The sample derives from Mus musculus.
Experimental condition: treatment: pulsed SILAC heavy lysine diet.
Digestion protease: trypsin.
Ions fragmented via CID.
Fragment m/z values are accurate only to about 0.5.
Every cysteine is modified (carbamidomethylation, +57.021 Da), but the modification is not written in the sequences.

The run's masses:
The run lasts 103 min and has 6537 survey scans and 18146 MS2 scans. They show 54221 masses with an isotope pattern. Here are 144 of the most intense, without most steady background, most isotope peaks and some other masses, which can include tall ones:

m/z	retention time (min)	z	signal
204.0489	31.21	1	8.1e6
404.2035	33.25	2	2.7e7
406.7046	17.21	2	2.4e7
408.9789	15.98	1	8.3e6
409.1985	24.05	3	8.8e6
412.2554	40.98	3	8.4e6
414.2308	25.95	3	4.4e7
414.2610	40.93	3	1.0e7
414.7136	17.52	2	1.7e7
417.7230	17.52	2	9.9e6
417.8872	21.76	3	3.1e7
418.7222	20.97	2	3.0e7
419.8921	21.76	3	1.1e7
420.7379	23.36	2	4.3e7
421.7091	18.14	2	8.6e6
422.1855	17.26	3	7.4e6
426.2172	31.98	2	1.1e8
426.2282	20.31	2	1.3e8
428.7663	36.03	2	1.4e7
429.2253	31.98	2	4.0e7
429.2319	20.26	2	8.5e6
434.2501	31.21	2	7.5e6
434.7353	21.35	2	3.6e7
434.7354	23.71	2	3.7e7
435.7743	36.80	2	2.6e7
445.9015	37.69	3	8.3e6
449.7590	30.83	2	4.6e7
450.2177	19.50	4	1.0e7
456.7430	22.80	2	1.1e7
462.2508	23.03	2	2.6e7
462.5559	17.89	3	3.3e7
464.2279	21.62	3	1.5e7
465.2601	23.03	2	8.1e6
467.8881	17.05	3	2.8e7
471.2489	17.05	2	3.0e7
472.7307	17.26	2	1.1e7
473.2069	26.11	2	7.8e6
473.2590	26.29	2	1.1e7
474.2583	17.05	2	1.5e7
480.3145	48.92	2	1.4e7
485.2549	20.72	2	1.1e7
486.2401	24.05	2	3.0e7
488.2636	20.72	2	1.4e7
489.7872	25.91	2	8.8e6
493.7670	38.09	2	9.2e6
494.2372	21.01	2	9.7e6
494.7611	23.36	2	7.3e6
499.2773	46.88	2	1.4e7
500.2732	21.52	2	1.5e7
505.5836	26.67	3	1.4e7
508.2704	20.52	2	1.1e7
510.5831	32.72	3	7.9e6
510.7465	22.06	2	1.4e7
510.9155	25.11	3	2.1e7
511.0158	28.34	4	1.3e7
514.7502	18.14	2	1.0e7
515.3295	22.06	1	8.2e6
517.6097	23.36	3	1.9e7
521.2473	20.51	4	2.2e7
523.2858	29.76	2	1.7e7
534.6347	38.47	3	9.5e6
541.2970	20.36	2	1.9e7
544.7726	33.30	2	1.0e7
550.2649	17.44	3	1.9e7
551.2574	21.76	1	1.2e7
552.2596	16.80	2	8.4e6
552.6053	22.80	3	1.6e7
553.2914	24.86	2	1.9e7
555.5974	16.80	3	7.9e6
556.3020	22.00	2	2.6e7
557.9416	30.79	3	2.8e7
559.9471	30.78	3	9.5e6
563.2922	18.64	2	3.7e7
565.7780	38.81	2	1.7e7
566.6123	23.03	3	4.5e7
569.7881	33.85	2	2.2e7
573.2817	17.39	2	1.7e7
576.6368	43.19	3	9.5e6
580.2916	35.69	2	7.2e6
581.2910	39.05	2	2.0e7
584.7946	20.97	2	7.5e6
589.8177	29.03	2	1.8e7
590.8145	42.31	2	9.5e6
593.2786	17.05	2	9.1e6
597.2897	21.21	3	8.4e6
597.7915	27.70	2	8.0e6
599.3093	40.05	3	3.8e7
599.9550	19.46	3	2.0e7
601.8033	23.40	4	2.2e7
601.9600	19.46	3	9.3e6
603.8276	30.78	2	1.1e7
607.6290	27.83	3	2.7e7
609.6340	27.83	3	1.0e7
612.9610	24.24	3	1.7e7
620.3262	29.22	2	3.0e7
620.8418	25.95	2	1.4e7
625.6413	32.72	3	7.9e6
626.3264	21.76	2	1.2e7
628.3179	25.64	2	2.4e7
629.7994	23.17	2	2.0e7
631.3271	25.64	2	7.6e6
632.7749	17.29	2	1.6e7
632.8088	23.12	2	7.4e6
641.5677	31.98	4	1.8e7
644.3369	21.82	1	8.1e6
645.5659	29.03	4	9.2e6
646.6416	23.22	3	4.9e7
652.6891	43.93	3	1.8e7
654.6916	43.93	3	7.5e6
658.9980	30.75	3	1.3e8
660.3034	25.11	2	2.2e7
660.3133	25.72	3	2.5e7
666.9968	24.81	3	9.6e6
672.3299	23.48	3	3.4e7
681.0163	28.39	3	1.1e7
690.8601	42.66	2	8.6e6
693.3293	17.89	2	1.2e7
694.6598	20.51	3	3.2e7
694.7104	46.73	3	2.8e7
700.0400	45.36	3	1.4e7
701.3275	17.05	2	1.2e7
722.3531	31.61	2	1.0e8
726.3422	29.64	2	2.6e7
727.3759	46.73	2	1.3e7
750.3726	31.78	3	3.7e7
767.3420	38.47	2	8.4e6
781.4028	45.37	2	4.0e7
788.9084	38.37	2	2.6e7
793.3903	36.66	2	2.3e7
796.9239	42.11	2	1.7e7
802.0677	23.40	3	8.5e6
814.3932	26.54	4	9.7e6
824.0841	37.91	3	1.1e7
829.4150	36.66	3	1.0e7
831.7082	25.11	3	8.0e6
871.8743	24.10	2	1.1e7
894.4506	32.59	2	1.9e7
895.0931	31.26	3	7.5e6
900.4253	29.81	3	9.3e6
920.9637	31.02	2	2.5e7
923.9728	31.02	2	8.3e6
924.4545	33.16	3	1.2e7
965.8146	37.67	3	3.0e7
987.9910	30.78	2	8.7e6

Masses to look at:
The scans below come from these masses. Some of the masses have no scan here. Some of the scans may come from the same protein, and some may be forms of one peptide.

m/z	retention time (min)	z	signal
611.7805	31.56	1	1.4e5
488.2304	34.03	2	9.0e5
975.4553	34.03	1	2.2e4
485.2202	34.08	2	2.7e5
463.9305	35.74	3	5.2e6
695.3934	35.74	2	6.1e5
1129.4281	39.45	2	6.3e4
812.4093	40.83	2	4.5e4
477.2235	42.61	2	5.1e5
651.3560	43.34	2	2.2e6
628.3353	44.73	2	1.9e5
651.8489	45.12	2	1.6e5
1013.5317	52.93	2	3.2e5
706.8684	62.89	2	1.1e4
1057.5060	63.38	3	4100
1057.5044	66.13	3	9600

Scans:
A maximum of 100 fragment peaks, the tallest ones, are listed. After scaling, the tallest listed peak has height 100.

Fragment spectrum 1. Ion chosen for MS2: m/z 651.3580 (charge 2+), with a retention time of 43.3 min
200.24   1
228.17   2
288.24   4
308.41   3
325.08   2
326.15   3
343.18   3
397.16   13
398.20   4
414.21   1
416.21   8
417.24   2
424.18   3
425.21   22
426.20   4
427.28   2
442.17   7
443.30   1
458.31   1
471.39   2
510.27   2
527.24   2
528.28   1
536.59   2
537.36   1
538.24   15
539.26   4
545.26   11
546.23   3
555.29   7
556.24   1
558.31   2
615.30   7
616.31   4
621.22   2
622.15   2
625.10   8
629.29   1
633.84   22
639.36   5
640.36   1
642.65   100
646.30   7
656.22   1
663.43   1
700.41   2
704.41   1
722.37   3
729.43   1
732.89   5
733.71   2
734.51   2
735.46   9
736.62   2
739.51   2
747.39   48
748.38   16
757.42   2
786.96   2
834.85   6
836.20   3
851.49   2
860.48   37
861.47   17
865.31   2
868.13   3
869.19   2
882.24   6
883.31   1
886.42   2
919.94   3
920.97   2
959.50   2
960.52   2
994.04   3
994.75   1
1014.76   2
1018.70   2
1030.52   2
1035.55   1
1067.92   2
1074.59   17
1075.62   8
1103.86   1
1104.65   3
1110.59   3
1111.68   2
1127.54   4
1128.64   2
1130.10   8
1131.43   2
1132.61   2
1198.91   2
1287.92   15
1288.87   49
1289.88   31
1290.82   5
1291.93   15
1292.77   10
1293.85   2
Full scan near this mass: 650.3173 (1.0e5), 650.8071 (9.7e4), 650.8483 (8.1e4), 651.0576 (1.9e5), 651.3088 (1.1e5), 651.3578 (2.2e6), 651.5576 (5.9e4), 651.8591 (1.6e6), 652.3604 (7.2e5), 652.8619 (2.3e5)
ID: QVDVLTTEQLR
Conf.: 0.99
Source protein: Keratin, type II cytoskeletal 1b (Krt77, Q6IFZ6) (or a close relative)
Ion assignments: 288.24 [y2], 416.21 [y3], 545.26 [y4], 646.30 [y5], 747.39 [y6], 860.48 [y7], 959.50 [y8], 1074.59 [y9], 343.18 [b3], 442.17 [b4], 555.29 [b5], 1127.54 [b10], 326.15 [b3-NH3], 424.18 [b4-H2O], 425.21 [b4-NH3], 538.24 [b5-NH3], 639.36 [b6-NH3], 1110.59 [b10-NH3], 642.65 [prec-H2O 2+], 417.24 [y3 iso1], 426.20 [b4-NH3 iso1], 443.30 [b4 iso1], 539.26 [b5-NH3 iso1], 546.23 [y4 iso1], 556.24 [b5 iso1], 640.36 [b6-NH3 iso1], 748.38 [y6 iso1], 861.47 [y7 iso1], 960.52 [y8 iso1], 1075.62 [y9 iso1], 1111.68 [b10-NH3 iso1], 1128.64 [b10 iso1]

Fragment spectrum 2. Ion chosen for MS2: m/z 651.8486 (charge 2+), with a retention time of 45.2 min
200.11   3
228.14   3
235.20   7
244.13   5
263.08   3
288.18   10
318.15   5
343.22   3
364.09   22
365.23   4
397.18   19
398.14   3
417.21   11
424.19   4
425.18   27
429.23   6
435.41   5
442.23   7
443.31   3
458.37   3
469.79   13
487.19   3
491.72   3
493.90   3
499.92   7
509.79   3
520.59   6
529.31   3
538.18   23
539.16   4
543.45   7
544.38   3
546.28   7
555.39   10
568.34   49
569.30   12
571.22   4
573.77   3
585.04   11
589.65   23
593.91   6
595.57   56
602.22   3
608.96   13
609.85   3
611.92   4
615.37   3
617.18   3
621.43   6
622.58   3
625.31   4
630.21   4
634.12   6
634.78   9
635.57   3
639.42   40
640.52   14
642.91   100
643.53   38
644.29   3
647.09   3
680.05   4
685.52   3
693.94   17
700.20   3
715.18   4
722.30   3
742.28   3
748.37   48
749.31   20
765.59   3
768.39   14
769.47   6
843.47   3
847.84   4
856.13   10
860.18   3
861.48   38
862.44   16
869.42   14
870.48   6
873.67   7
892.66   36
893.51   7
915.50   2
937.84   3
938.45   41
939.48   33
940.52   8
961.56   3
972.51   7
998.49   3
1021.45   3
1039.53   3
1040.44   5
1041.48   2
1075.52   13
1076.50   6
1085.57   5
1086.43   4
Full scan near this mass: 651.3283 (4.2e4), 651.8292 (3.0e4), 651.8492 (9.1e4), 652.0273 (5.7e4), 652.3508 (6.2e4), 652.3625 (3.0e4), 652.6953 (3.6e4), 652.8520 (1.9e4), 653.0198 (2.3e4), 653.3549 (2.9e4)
Relative to scan 1, the neutral mass is about 0.98 Da heavier. Shared peaks include scan 1's b3, b4, b5 and y2.
ID: QVDVLTTEQ[Deamidated]LR
Conf.: 0.95
Source protein: Keratin, type II cytoskeletal 1b (Krt77, Q6IFZ6) (or a close relative)
Ion assignments: 288.18 [y2], 417.21 [y3], 546.28 [y4], 748.37 [y6], 861.48 [y7], 1075.52 [y9], 228.14 [b2], 343.22 [b3], 442.23 [b4], 555.39 [b5], 843.47 [y7-H2O], 424.19 [b4-H2O], 425.18 [b4-NH3], 639.42 [b6-NH3], 869.42 [b8-NH3], 998.49 [b9-NH3], 200.11 [a2], 538.18 [y9 2+ or b5-NH3], 642.91 [prec-H2O 2+], 640.52 [b6-NH3 iso1], 749.31 [y6 iso1], 862.44 [y7 iso1], 870.48 [b8-NH3 iso1], 1076.50 [y9 iso1]

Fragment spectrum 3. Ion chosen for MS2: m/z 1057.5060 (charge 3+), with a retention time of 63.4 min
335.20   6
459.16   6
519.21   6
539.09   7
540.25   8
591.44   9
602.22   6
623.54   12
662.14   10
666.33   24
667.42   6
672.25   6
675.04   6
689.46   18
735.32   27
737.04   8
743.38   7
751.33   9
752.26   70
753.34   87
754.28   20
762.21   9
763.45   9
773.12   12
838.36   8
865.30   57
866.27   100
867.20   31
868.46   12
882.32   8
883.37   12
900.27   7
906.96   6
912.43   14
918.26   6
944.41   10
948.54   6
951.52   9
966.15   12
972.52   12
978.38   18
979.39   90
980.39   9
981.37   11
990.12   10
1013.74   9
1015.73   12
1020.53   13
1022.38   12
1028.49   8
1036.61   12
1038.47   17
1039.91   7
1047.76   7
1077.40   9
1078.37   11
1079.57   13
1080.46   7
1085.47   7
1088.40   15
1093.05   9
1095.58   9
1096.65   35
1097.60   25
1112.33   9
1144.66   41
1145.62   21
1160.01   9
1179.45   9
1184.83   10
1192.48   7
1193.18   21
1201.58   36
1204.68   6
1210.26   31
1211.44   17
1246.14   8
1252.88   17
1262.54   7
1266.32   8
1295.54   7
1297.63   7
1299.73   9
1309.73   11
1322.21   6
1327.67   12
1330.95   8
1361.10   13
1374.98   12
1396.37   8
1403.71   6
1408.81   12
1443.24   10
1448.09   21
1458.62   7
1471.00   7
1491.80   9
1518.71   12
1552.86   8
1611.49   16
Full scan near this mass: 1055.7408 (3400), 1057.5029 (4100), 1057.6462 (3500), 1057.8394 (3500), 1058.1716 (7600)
ID: YLFDTELSQIQTHVSDTNVILSM[Oxidation]DNN[Deamidated]R
Conf.: 0.50
Next best: YLFDTELSQIQTHVSDTNVILSM[Oxidation]DN[Deamidated]NR (confidence 0.45)
Source protein: Keratin, type II cytoskeletal 1b (Krt77, Q6IFZ6) (or a close relative)
Ion assignments for the leading candidate: 519.21 [y4], 666.33 [y5], 753.34 [y6], 866.27 [y7], 979.39 [y8], 1078.37 [y9], 1408.81 [y12], 1201.58 [y21 2+], 1266.32 [y22 2+], 1448.09 [y25 2+], 539.09 [b4], 838.36 [b14 2+], 990.12 [b17 2+], 1096.65 [b19 2+], 751.33 [b6-H2O], 951.52 [b8-H2O], 1079.57 [b9-H2O], 882.32 [b7 or b15 2+], 667.42 [y5 iso1], 754.28 [y6 iso1], 867.20 [y7 iso1], 980.39 [y8 iso1]

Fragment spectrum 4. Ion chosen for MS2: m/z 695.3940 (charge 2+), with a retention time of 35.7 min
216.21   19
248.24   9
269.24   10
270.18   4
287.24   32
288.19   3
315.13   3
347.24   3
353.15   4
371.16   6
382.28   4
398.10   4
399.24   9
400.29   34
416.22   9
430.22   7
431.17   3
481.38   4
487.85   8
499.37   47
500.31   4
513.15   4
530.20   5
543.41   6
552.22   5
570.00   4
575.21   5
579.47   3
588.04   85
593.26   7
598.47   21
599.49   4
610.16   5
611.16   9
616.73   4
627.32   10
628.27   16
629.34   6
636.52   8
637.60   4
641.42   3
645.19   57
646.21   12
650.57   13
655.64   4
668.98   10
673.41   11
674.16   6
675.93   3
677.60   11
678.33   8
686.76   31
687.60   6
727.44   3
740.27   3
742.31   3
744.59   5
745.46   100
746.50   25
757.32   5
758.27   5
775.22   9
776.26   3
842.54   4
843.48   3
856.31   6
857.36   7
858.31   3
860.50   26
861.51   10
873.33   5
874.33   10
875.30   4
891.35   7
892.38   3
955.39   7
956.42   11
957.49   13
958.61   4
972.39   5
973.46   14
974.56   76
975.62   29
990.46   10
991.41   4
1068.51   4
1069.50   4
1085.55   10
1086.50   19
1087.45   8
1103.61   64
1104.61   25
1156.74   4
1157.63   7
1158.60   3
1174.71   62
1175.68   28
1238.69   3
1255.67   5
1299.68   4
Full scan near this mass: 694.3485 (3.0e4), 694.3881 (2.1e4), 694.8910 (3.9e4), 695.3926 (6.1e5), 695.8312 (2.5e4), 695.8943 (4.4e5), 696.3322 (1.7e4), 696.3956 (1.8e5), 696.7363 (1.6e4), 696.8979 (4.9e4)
ID: TNAENDFVVLK[Label:13C(6)]K[Label:13C(6)]
Conf.: 0.99
Source protein: Keratin, type II cytoskeletal 1b (Krt77, Q6IFZ6) (or a close relative)
Ion assignments: 287.24 [y2], 400.29 [y3], 499.37 [y4], 598.47 [y5], 745.46 [y6], 860.50 [y7], 974.56 [y8], 1103.61 [y9], 1174.71 [y10], 588.04 [y10 2+], 216.21 [b2], 416.22 [b4], 530.20 [b5], 645.19 [b6], 891.35 [b8], 990.46 [b9], 269.24 [y2-H2O], 382.28 [y3-H2O], 481.38 [y4-H2O], 842.54 [y7-H2O], 957.49 [y8-NH3], 1156.74 [y10-H2O], 1157.63 [y10-NH3], 398.10 [b4-H2O], 399.24 [b4-NH3], 513.15 [b5-NH3], 628.27 [b6-NH3], 775.22 [b7-NH3], 873.33 [b8-H2O], 874.33 [b8-NH3], 972.39 [b9-H2O], 973.46 [b9-NH3], 1086.50 [b10-NH3], 1085.55 [b10-H2O or y9-H2O], 686.76 [prec-H2O 2+], 500.31 [y4 iso1], 599.49 [y5 iso1], 629.34 [b6-NH3 iso1], 646.21 [b6 iso1], 746.50 [y6 iso1], 776.26 [b7-NH3 iso1], 861.51 [y7 iso1], 875.30 [b8-NH3 iso1], 892.38 [b8 iso1], 958.61 [y8-NH3 iso1], 975.62 [y8 iso1], 991.41 [b9 iso1], 1087.45 [b10-NH3 iso1], 1104.61 [y9 iso1], 1158.60 [y10-NH3 iso1], 1175.68 [y10 iso1]

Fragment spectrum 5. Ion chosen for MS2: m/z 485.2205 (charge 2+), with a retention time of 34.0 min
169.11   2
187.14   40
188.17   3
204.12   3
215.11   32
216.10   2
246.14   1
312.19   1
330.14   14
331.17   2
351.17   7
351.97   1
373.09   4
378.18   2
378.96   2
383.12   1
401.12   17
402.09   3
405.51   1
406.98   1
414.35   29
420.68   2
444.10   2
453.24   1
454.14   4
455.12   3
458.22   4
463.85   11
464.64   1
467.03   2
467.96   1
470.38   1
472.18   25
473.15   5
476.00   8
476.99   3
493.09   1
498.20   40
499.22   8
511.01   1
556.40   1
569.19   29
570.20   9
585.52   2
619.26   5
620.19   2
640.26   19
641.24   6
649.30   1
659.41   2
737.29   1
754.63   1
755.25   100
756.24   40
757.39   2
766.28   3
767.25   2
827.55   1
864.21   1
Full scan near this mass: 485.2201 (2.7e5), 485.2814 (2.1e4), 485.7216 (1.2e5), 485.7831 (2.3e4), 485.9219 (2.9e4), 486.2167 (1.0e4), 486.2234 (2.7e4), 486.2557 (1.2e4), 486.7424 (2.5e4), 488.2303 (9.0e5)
ID: DVDAAFM[Oxidation]GK
Conf.: 0.99
Source protein: Keratin, type II cytoskeletal 1b (Krt77, Q6IFZ6) (or a close relative)
Ion assignments: 204.12 [y2], 351.17 [y3], 498.20 [y4], 569.19 [y5], 640.26 [y6], 755.25 [y7], 215.11 [b2], 330.14 [b3], 401.12 [b4], 472.18 [b5], 619.26 [b6], 766.28 [b7], 454.14 [b5-H2O], 187.14 [a2], 373.09 [a4], 444.10 [a5], 476.00 [prec-H2O 2+], 351.97 [y3 iso1], 402.09 [b4 iso1], 473.15 [b5 iso1], 499.22 [y4 iso1], 570.20 [y5 iso1], 620.19 [b6 iso1], 641.24 [y6 iso1], 756.24 [y7 iso1], 767.25 [b7 iso1]

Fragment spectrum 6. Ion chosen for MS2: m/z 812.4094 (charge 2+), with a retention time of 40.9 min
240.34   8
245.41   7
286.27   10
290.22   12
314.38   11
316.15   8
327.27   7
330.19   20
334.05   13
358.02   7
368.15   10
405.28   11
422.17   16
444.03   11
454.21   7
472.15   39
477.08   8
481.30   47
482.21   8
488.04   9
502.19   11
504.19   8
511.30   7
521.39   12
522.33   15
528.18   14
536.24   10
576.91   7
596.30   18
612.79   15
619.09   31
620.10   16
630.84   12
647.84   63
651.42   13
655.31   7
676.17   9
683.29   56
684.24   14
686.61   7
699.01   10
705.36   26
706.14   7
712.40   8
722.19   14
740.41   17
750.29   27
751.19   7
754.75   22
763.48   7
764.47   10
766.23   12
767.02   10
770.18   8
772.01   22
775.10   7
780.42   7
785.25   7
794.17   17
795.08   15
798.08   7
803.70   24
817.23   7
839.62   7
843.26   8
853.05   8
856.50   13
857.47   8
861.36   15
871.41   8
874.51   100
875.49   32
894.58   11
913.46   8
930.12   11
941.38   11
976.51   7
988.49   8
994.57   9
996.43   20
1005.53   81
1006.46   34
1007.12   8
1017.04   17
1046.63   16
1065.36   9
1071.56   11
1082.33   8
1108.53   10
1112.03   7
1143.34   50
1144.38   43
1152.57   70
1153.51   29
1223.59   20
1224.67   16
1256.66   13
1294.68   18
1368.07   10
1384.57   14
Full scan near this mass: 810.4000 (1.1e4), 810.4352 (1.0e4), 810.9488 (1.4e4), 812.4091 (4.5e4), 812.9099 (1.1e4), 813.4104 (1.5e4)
Against scan 5, this peptide measures about 654.38 Da heavier. Shared peaks include that scan's b3, b5 and b6. Shifted by that mass: scan 5's y3 to 1005.53 (y9 here), y4 to 1152.57 (y10 here), y5 to 1223.59 (y11 here), y6 to 1294.68 (y12 here).
ID: DVDAAFMGK[Label:13C(6)]SDLQSK[Label:13C(6)]
Conf.: 0.99
Source protein: Keratin, type II cytoskeletal 1b (Krt77, Q6IFZ6) (or a close relative)
Ion assignments: 368.15 [y3], 481.30 [y4], 596.30 [y5], 683.29 [y6], 874.51 [y8], 1005.53 [y9], 1152.57 [y10], 576.91 [y10 2+], 1223.59 [y11], 1294.68 [y12], 647.84 [y12 2+], 705.36 [y13 2+], 330.19 [b3], 472.15 [b5], 619.09 [b6], 750.29 [b7], 941.38 [b9], 1143.34 [b11], 1256.66 [b12], 1384.57 [b13], 856.50 [y8-H2O], 988.49 [y9-NH3], 454.21 [b5-H2O], 913.46 [a9], 482.21 [y4 iso1], 620.10 [b6 iso1], 684.24 [y6 iso1], 751.19 [b7 iso1], 875.49 [y8 iso1], 1006.46 [y9 iso1], 1144.38 [b11 iso1], 1153.51 [y10 iso1], 1224.67 [y11 iso1]

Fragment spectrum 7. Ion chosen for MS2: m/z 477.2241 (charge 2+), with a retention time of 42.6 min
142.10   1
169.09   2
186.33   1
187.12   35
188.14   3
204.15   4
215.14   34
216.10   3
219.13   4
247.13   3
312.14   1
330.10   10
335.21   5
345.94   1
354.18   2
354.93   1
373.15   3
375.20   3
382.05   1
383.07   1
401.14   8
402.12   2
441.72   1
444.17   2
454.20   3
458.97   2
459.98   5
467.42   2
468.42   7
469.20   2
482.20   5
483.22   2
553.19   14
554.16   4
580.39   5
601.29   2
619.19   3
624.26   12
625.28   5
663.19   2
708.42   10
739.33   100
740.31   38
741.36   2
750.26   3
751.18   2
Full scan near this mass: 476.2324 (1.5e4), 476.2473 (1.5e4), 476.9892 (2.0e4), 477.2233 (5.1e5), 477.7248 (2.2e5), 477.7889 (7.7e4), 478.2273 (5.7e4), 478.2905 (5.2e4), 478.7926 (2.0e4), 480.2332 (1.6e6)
Relative to scan 5, this peptide measures about 15.99 Da lighter. Shared peaks include that scan's b2, b3, b4, b6 and y2. Moved by the same mass: scan 5's b7 to 750.26, y3 to 335.21, y4 to 482.20, y5 to 553.19, y6 to 624.26.
ID: DVDAAFMGK
Conf.: 0.99
Source protein: Keratin, type II cytoskeletal 1b (Krt77, Q6IFZ6) (or a close relative)
Ion assignments: 204.15 [y2], 335.21 [y3], 482.20 [y4], 553.19 [y5], 624.26 [y6], 739.33 [y7], 215.14 [b2], 330.10 [b3], 401.14 [b4], 619.19 [b6], 750.26 [b7], 454.20 [b5-H2O], 187.12 [a2], 373.15 [a4], 402.12 [b4 iso1], 554.16 [y5 iso1], 625.28 [y6 iso1], 740.31 [y7 iso1], 751.18 [b7 iso1]

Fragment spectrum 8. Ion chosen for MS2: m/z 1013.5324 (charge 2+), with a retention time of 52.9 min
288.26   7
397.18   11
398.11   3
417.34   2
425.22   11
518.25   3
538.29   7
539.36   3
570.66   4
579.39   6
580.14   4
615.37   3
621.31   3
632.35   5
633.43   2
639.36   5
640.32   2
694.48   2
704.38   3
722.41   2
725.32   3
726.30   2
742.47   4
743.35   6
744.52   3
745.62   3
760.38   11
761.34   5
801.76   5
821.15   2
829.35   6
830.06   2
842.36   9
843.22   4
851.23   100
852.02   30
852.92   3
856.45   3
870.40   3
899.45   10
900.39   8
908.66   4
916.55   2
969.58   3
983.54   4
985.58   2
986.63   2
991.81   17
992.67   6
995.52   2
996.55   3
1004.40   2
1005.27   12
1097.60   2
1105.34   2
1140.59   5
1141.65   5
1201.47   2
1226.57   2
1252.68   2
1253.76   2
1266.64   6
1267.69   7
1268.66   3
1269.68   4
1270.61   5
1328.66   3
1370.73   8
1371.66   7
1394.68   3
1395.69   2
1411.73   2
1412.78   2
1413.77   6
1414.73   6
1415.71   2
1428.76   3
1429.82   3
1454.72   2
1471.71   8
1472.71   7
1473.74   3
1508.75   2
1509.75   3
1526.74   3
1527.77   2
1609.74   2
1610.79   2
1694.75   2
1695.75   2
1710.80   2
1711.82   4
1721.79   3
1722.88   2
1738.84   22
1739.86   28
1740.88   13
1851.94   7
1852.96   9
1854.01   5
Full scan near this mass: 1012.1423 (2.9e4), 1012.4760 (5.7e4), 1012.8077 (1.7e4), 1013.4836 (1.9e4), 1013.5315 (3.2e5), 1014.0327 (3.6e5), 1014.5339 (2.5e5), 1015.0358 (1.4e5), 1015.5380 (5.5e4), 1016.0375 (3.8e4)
ID: [Gln->pyro-Glu]-QVDVLTTEQLRQNTEIR
Conf.: 0.99
Source protein: Keratin, type II cytoskeletal 1b (Krt77, Q6IFZ6) (or a close relative)
Ion assignments: 288.26 [y2], 417.34 [y3], 518.25 [y4], 632.35 [y5], 760.38 [y6], 916.55 [y7], 579.39 [y9 2+], 694.48 [y11 2+], 851.23 [y14 2+], 908.66 [y15 2+], 425.22 [b4], 538.29 [b5], 639.36 [b6], 1266.64 [b11], 1394.68 [b12], 1508.75 [b13], 1609.74 [b14], 1738.84 [b15], 1851.94 [b16], 615.37 [y5-NH3], 742.47 [y6-H2O], 743.35 [y6-NH3], 1140.59 [y9-NH3], 1269.68 [y10-NH3], 1370.73 [y11-NH3], 1471.71 [y12-NH3], 621.31 [b6-H2O], 722.41 [b7-H2O], 1721.79 [b15-NH3], 397.18 [a4], 899.45 [y7-NH3 or y15-H2O 2+], 539.36 [b5 iso1], 633.43 [y5 iso1], 640.32 [b6 iso1], 744.52 [y6-NH3 iso1], 761.34 [y6 iso1], 1371.66 [y11-NH3 iso1], 1395.69 [b12 iso1], 1472.71 [y12-NH3 iso1], 1610.79 [b14 iso1], 1722.88 [b15-NH3 iso1], 1739.86 [b15 iso1], 1852.96 [b16 iso1]

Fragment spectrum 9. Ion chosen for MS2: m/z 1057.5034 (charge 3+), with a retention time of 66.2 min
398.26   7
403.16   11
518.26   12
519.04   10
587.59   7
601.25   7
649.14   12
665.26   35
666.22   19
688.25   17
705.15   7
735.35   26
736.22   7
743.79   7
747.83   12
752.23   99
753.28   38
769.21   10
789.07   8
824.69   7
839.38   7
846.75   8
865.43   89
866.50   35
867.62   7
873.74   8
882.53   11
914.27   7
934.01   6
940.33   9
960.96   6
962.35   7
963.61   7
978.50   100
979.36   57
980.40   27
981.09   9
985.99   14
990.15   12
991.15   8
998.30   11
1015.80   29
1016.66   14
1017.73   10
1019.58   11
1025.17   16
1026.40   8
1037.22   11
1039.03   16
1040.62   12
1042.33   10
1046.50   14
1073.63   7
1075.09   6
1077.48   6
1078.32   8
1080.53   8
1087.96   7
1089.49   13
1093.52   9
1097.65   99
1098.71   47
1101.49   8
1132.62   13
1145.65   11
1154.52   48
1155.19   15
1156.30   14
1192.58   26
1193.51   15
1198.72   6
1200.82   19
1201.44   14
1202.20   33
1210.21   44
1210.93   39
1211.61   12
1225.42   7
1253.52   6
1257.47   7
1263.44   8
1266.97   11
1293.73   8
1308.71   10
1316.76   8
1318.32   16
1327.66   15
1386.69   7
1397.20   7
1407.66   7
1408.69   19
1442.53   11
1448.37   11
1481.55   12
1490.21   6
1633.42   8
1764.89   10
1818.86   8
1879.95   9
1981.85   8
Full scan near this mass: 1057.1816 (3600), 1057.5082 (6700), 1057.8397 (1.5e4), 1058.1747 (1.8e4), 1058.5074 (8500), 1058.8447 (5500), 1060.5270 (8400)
ID: YLFDTELSQIQTHVSDTN[Deamidated]VILSM[Oxidation]DNNR
Conf.: 0.85
Source protein: Keratin, type II cytoskeletal 1b (Krt77, Q6IFZ6) (or a close relative)
Ion assignments: 403.16 [y3], 518.26 [y4], 665.26 [y5], 752.23 [y6], 865.43 [y7], 978.50 [y8], 1077.48 [y9], 1192.58 [y10], 1293.73 [y11], 1408.69 [y12], 1101.49 [y19 2+], 1316.76 [y23 2+], 990.15 [b17 2+], 1210.21 [b21 2+], 1253.52 [b22 2+], 735.35 [y6-NH3], 1080.53 [b9-NH3], 1087.96 [b19-H2O 2+], 1318.32 [b23-H2O 2+], 981.09 [y17 2+ or b17-H2O 2+], 666.22 [y5 iso1], 736.22 [y6-NH3 iso1], 753.28 [y6 iso1], 979.36 [y8 iso1], 1193.51 [y10 iso1]

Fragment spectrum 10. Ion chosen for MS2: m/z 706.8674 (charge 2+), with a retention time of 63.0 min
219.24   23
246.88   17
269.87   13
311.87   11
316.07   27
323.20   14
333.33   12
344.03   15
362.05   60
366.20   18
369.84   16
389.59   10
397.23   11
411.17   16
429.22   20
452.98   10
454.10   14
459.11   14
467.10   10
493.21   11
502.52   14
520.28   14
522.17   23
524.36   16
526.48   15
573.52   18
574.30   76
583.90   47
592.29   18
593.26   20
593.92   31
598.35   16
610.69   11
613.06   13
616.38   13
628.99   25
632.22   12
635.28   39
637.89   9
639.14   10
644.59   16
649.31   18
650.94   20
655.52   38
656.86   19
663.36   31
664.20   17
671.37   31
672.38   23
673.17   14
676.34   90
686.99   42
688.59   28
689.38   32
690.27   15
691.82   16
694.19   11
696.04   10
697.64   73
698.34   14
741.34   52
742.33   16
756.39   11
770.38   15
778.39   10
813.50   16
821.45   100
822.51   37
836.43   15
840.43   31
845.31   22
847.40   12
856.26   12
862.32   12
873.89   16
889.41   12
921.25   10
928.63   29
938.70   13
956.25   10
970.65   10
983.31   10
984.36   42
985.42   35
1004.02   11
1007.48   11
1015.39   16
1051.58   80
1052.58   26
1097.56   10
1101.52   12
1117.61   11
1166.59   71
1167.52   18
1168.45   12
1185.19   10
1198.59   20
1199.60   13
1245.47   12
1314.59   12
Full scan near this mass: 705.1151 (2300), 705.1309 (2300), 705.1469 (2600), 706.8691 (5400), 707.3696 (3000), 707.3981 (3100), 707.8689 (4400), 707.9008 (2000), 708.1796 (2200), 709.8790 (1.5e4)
ID: VDTLYGEIN[Deamidated]FLK
Conf.: 0.95
Source protein: Keratin, type II cytoskeletal 1b (Krt77, Q6IFZ6) (or a close relative)
Ion assignments: 522.17 [y4], 635.28 [y5], 821.45 [y7], 984.36 [y8], 1097.56 [y9], 1198.59 [y10], 316.07 [b3], 429.22 [b4], 592.29 [b5], 649.31 [b6], 778.39 [b7], 574.30 [b5-H2O], 411.17 [b4-H2O or y7 2+], 697.64 [prec-H2O 2+], 822.51 [y7 iso1], 1199.60 [y10 iso1]

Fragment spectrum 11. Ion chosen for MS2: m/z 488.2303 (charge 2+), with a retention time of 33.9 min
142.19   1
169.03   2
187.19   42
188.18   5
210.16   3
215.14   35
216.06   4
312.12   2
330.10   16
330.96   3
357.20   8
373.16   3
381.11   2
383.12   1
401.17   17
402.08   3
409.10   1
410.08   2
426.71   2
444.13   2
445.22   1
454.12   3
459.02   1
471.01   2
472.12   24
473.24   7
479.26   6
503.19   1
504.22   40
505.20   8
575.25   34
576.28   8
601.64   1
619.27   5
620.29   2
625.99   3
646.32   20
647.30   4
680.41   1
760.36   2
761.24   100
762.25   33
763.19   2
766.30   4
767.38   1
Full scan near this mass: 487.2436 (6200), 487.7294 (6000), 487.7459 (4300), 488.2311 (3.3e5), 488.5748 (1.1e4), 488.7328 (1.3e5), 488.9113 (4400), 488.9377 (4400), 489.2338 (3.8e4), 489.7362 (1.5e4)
Against scan 5, the neutral mass is about 6.02 Da heavier. Shared peaks include scan 5's b2, b3, b4, b5, b6 and b7. Shifted by that mass: scan 5's y2 to 210.16, y3 to 357.20, y4 to 504.22, y5 to 575.25, y6 to 646.32.
ID: DVDAAFM[Oxidation]GK[Label:13C(6)]
Conf.: 0.99
Source protein: Keratin, type II cytoskeletal 1b (Krt77, Q6IFZ6) (or a close relative)
Ion assignments: 210.16 [y2], 357.20 [y3], 504.22 [y4], 575.25 [y5], 646.32 [y6], 761.24 [y7], 215.14 [b2], 330.10 [b3], 401.17 [b4], 472.12 [b5], 619.27 [b6], 766.30 [b7], 454.12 [b5-H2O], 187.19 [a2], 373.16 [a4], 479.26 [prec-H2O 2+], 402.08 [b4 iso1], 473.24 [b5 iso1], 505.20 [y4 iso1], 576.28 [y5 iso1], 620.29 [b6 iso1], 647.30 [y6 iso1], 762.25 [y7 iso1], 767.38 [b7 iso1]

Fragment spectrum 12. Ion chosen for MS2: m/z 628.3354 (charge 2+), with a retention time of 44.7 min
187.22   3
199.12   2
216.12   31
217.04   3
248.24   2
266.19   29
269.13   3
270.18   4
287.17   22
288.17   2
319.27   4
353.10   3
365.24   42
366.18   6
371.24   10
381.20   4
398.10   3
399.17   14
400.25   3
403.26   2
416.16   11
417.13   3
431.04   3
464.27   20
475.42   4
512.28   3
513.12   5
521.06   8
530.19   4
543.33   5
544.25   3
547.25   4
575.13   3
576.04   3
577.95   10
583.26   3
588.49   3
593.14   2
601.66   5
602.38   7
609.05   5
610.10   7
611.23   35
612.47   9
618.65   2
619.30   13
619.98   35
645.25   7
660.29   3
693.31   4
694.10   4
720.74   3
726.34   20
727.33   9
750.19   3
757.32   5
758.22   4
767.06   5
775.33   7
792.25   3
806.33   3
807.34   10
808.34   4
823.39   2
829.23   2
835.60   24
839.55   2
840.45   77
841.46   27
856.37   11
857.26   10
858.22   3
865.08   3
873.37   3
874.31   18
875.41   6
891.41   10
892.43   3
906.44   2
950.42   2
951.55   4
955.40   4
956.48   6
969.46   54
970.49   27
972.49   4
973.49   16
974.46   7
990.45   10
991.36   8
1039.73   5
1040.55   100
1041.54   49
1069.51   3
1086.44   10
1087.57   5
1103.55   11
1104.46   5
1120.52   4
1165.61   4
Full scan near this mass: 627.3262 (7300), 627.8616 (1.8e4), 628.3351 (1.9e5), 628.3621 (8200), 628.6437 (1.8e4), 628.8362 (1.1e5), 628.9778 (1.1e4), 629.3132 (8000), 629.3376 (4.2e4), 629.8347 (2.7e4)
Compared with scan 4, this peptide measures about 134.12 Da lighter. Recurring here: that scan's b2, b4, b5, b6, b8 and b9. Moved by the same mass: scan 4's y3 to 266.19 (y2 here), y4 to 365.24 (y3 here), y5 to 464.27 (y4 here), y6 to 611.23 (y5 here), y7 to 726.34 (y6 here).
ID: TNAENDFVVLK[Label:13C(6)]
Conf.: 0.99
Source protein: Keratin, type II cytoskeletal 1b (Krt77, Q6IFZ6) (or a close relative)
Ion assignments: 266.19 [y2], 365.24 [y3], 464.27 [y4], 611.23 [y5], 726.34 [y6], 840.45 [y7], 969.46 [y8], 1040.55 [y9], 577.95 [y10 2+], 216.12 [b2], 287.17 [b3], 416.16 [b4], 530.19 [b5], 645.25 [b6], 792.25 [b7], 891.41 [b8], 990.45 [b9], 1103.55 [b10], 951.55 [y8-H2O], 199.12 [b2-NH3], 269.13 [b3-H2O], 270.18 [b3-NH3], 398.10 [b4-H2O], 399.17 [b4-NH3], 513.12 [b5-NH3], 775.33 [b7-NH3], 873.37 [b8-H2O], 874.31 [b8-NH3], 972.49 [b9-H2O], 973.49 [b9-NH3], 1086.44 [b10-NH3], 619.30 [prec-H2O 2+], 366.18 [y3 iso1], 400.25 [b4-NH3 iso1], 417.13 [b4 iso1], 727.33 [y6 iso1], 841.46 [y7 iso1], 875.41 [b8-NH3 iso1], 892.43 [b8 iso1], 970.49 [y8 iso1], 974.46 [b9-NH3 iso1], 991.36 [b9 iso1], 1041.54 [y9 iso1], 1087.57 [b10-NH3 iso1], 1104.46 [b10 iso1]

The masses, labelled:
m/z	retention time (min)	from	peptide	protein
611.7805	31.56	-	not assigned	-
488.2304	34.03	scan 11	DVDAAFM[Oxidation]GK[Label:13C(6)]	Krt77 (or a close relative)
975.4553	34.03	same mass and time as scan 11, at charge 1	DVDAAFM[Oxidation]GK[Label:13C(6)]	Krt77 (or a close relative)
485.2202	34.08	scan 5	DVDAAFM[Oxidation]GK	Krt77 (or a close relative)
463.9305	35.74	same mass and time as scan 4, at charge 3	TNAENDFVVLK[Label:13C(6)]K[Label:13C(6)]	Krt77 (or a close relative)
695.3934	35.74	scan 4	TNAENDFVVLK[Label:13C(6)]K[Label:13C(6)]	Krt77 (or a close relative)
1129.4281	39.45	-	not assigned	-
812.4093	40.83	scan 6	DVDAAFMGK[Label:13C(6)]SDLQSK[Label:13C(6)]	Krt77 (or a close relative)
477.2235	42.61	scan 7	DVDAAFMGK	Krt77 (or a close relative)
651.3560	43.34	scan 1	QVDVLTTEQLR	Krt77 (or a close relative)
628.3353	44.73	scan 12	TNAENDFVVLK[Label:13C(6)]	Krt77 (or a close relative)
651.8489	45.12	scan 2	QVDVLTTEQ[Deamidated]LR	Krt77 (or a close relative)
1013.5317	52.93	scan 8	[Gln->pyro-Glu]-QVDVLTTEQLRQNTEIR	Krt77 (or a close relative)
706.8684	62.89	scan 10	VDTLYGEIN[Deamidated]FLK	Krt77 (or a close relative)
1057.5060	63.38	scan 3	YLFDTELSQIQTHVSDTNVILSM[Oxidation]DNN[Deamidated]R (site uncertain)	Krt77 (or a close relative)
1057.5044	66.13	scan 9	YLFDTELSQIQTHVSDTN[Deamidated]VILSM[Oxidation]DNNR	Krt77 (or a close relative)

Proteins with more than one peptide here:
- Scans 1, 2, 3, 4, 5, 6, 7, 8, 9, 10, 11 and 12: 8 peptides of Keratin, type II cytoskeletal 1b (Krt77, Q6IFZ6). These scans cover residues 228-244 and 265-330 of its 572 residues.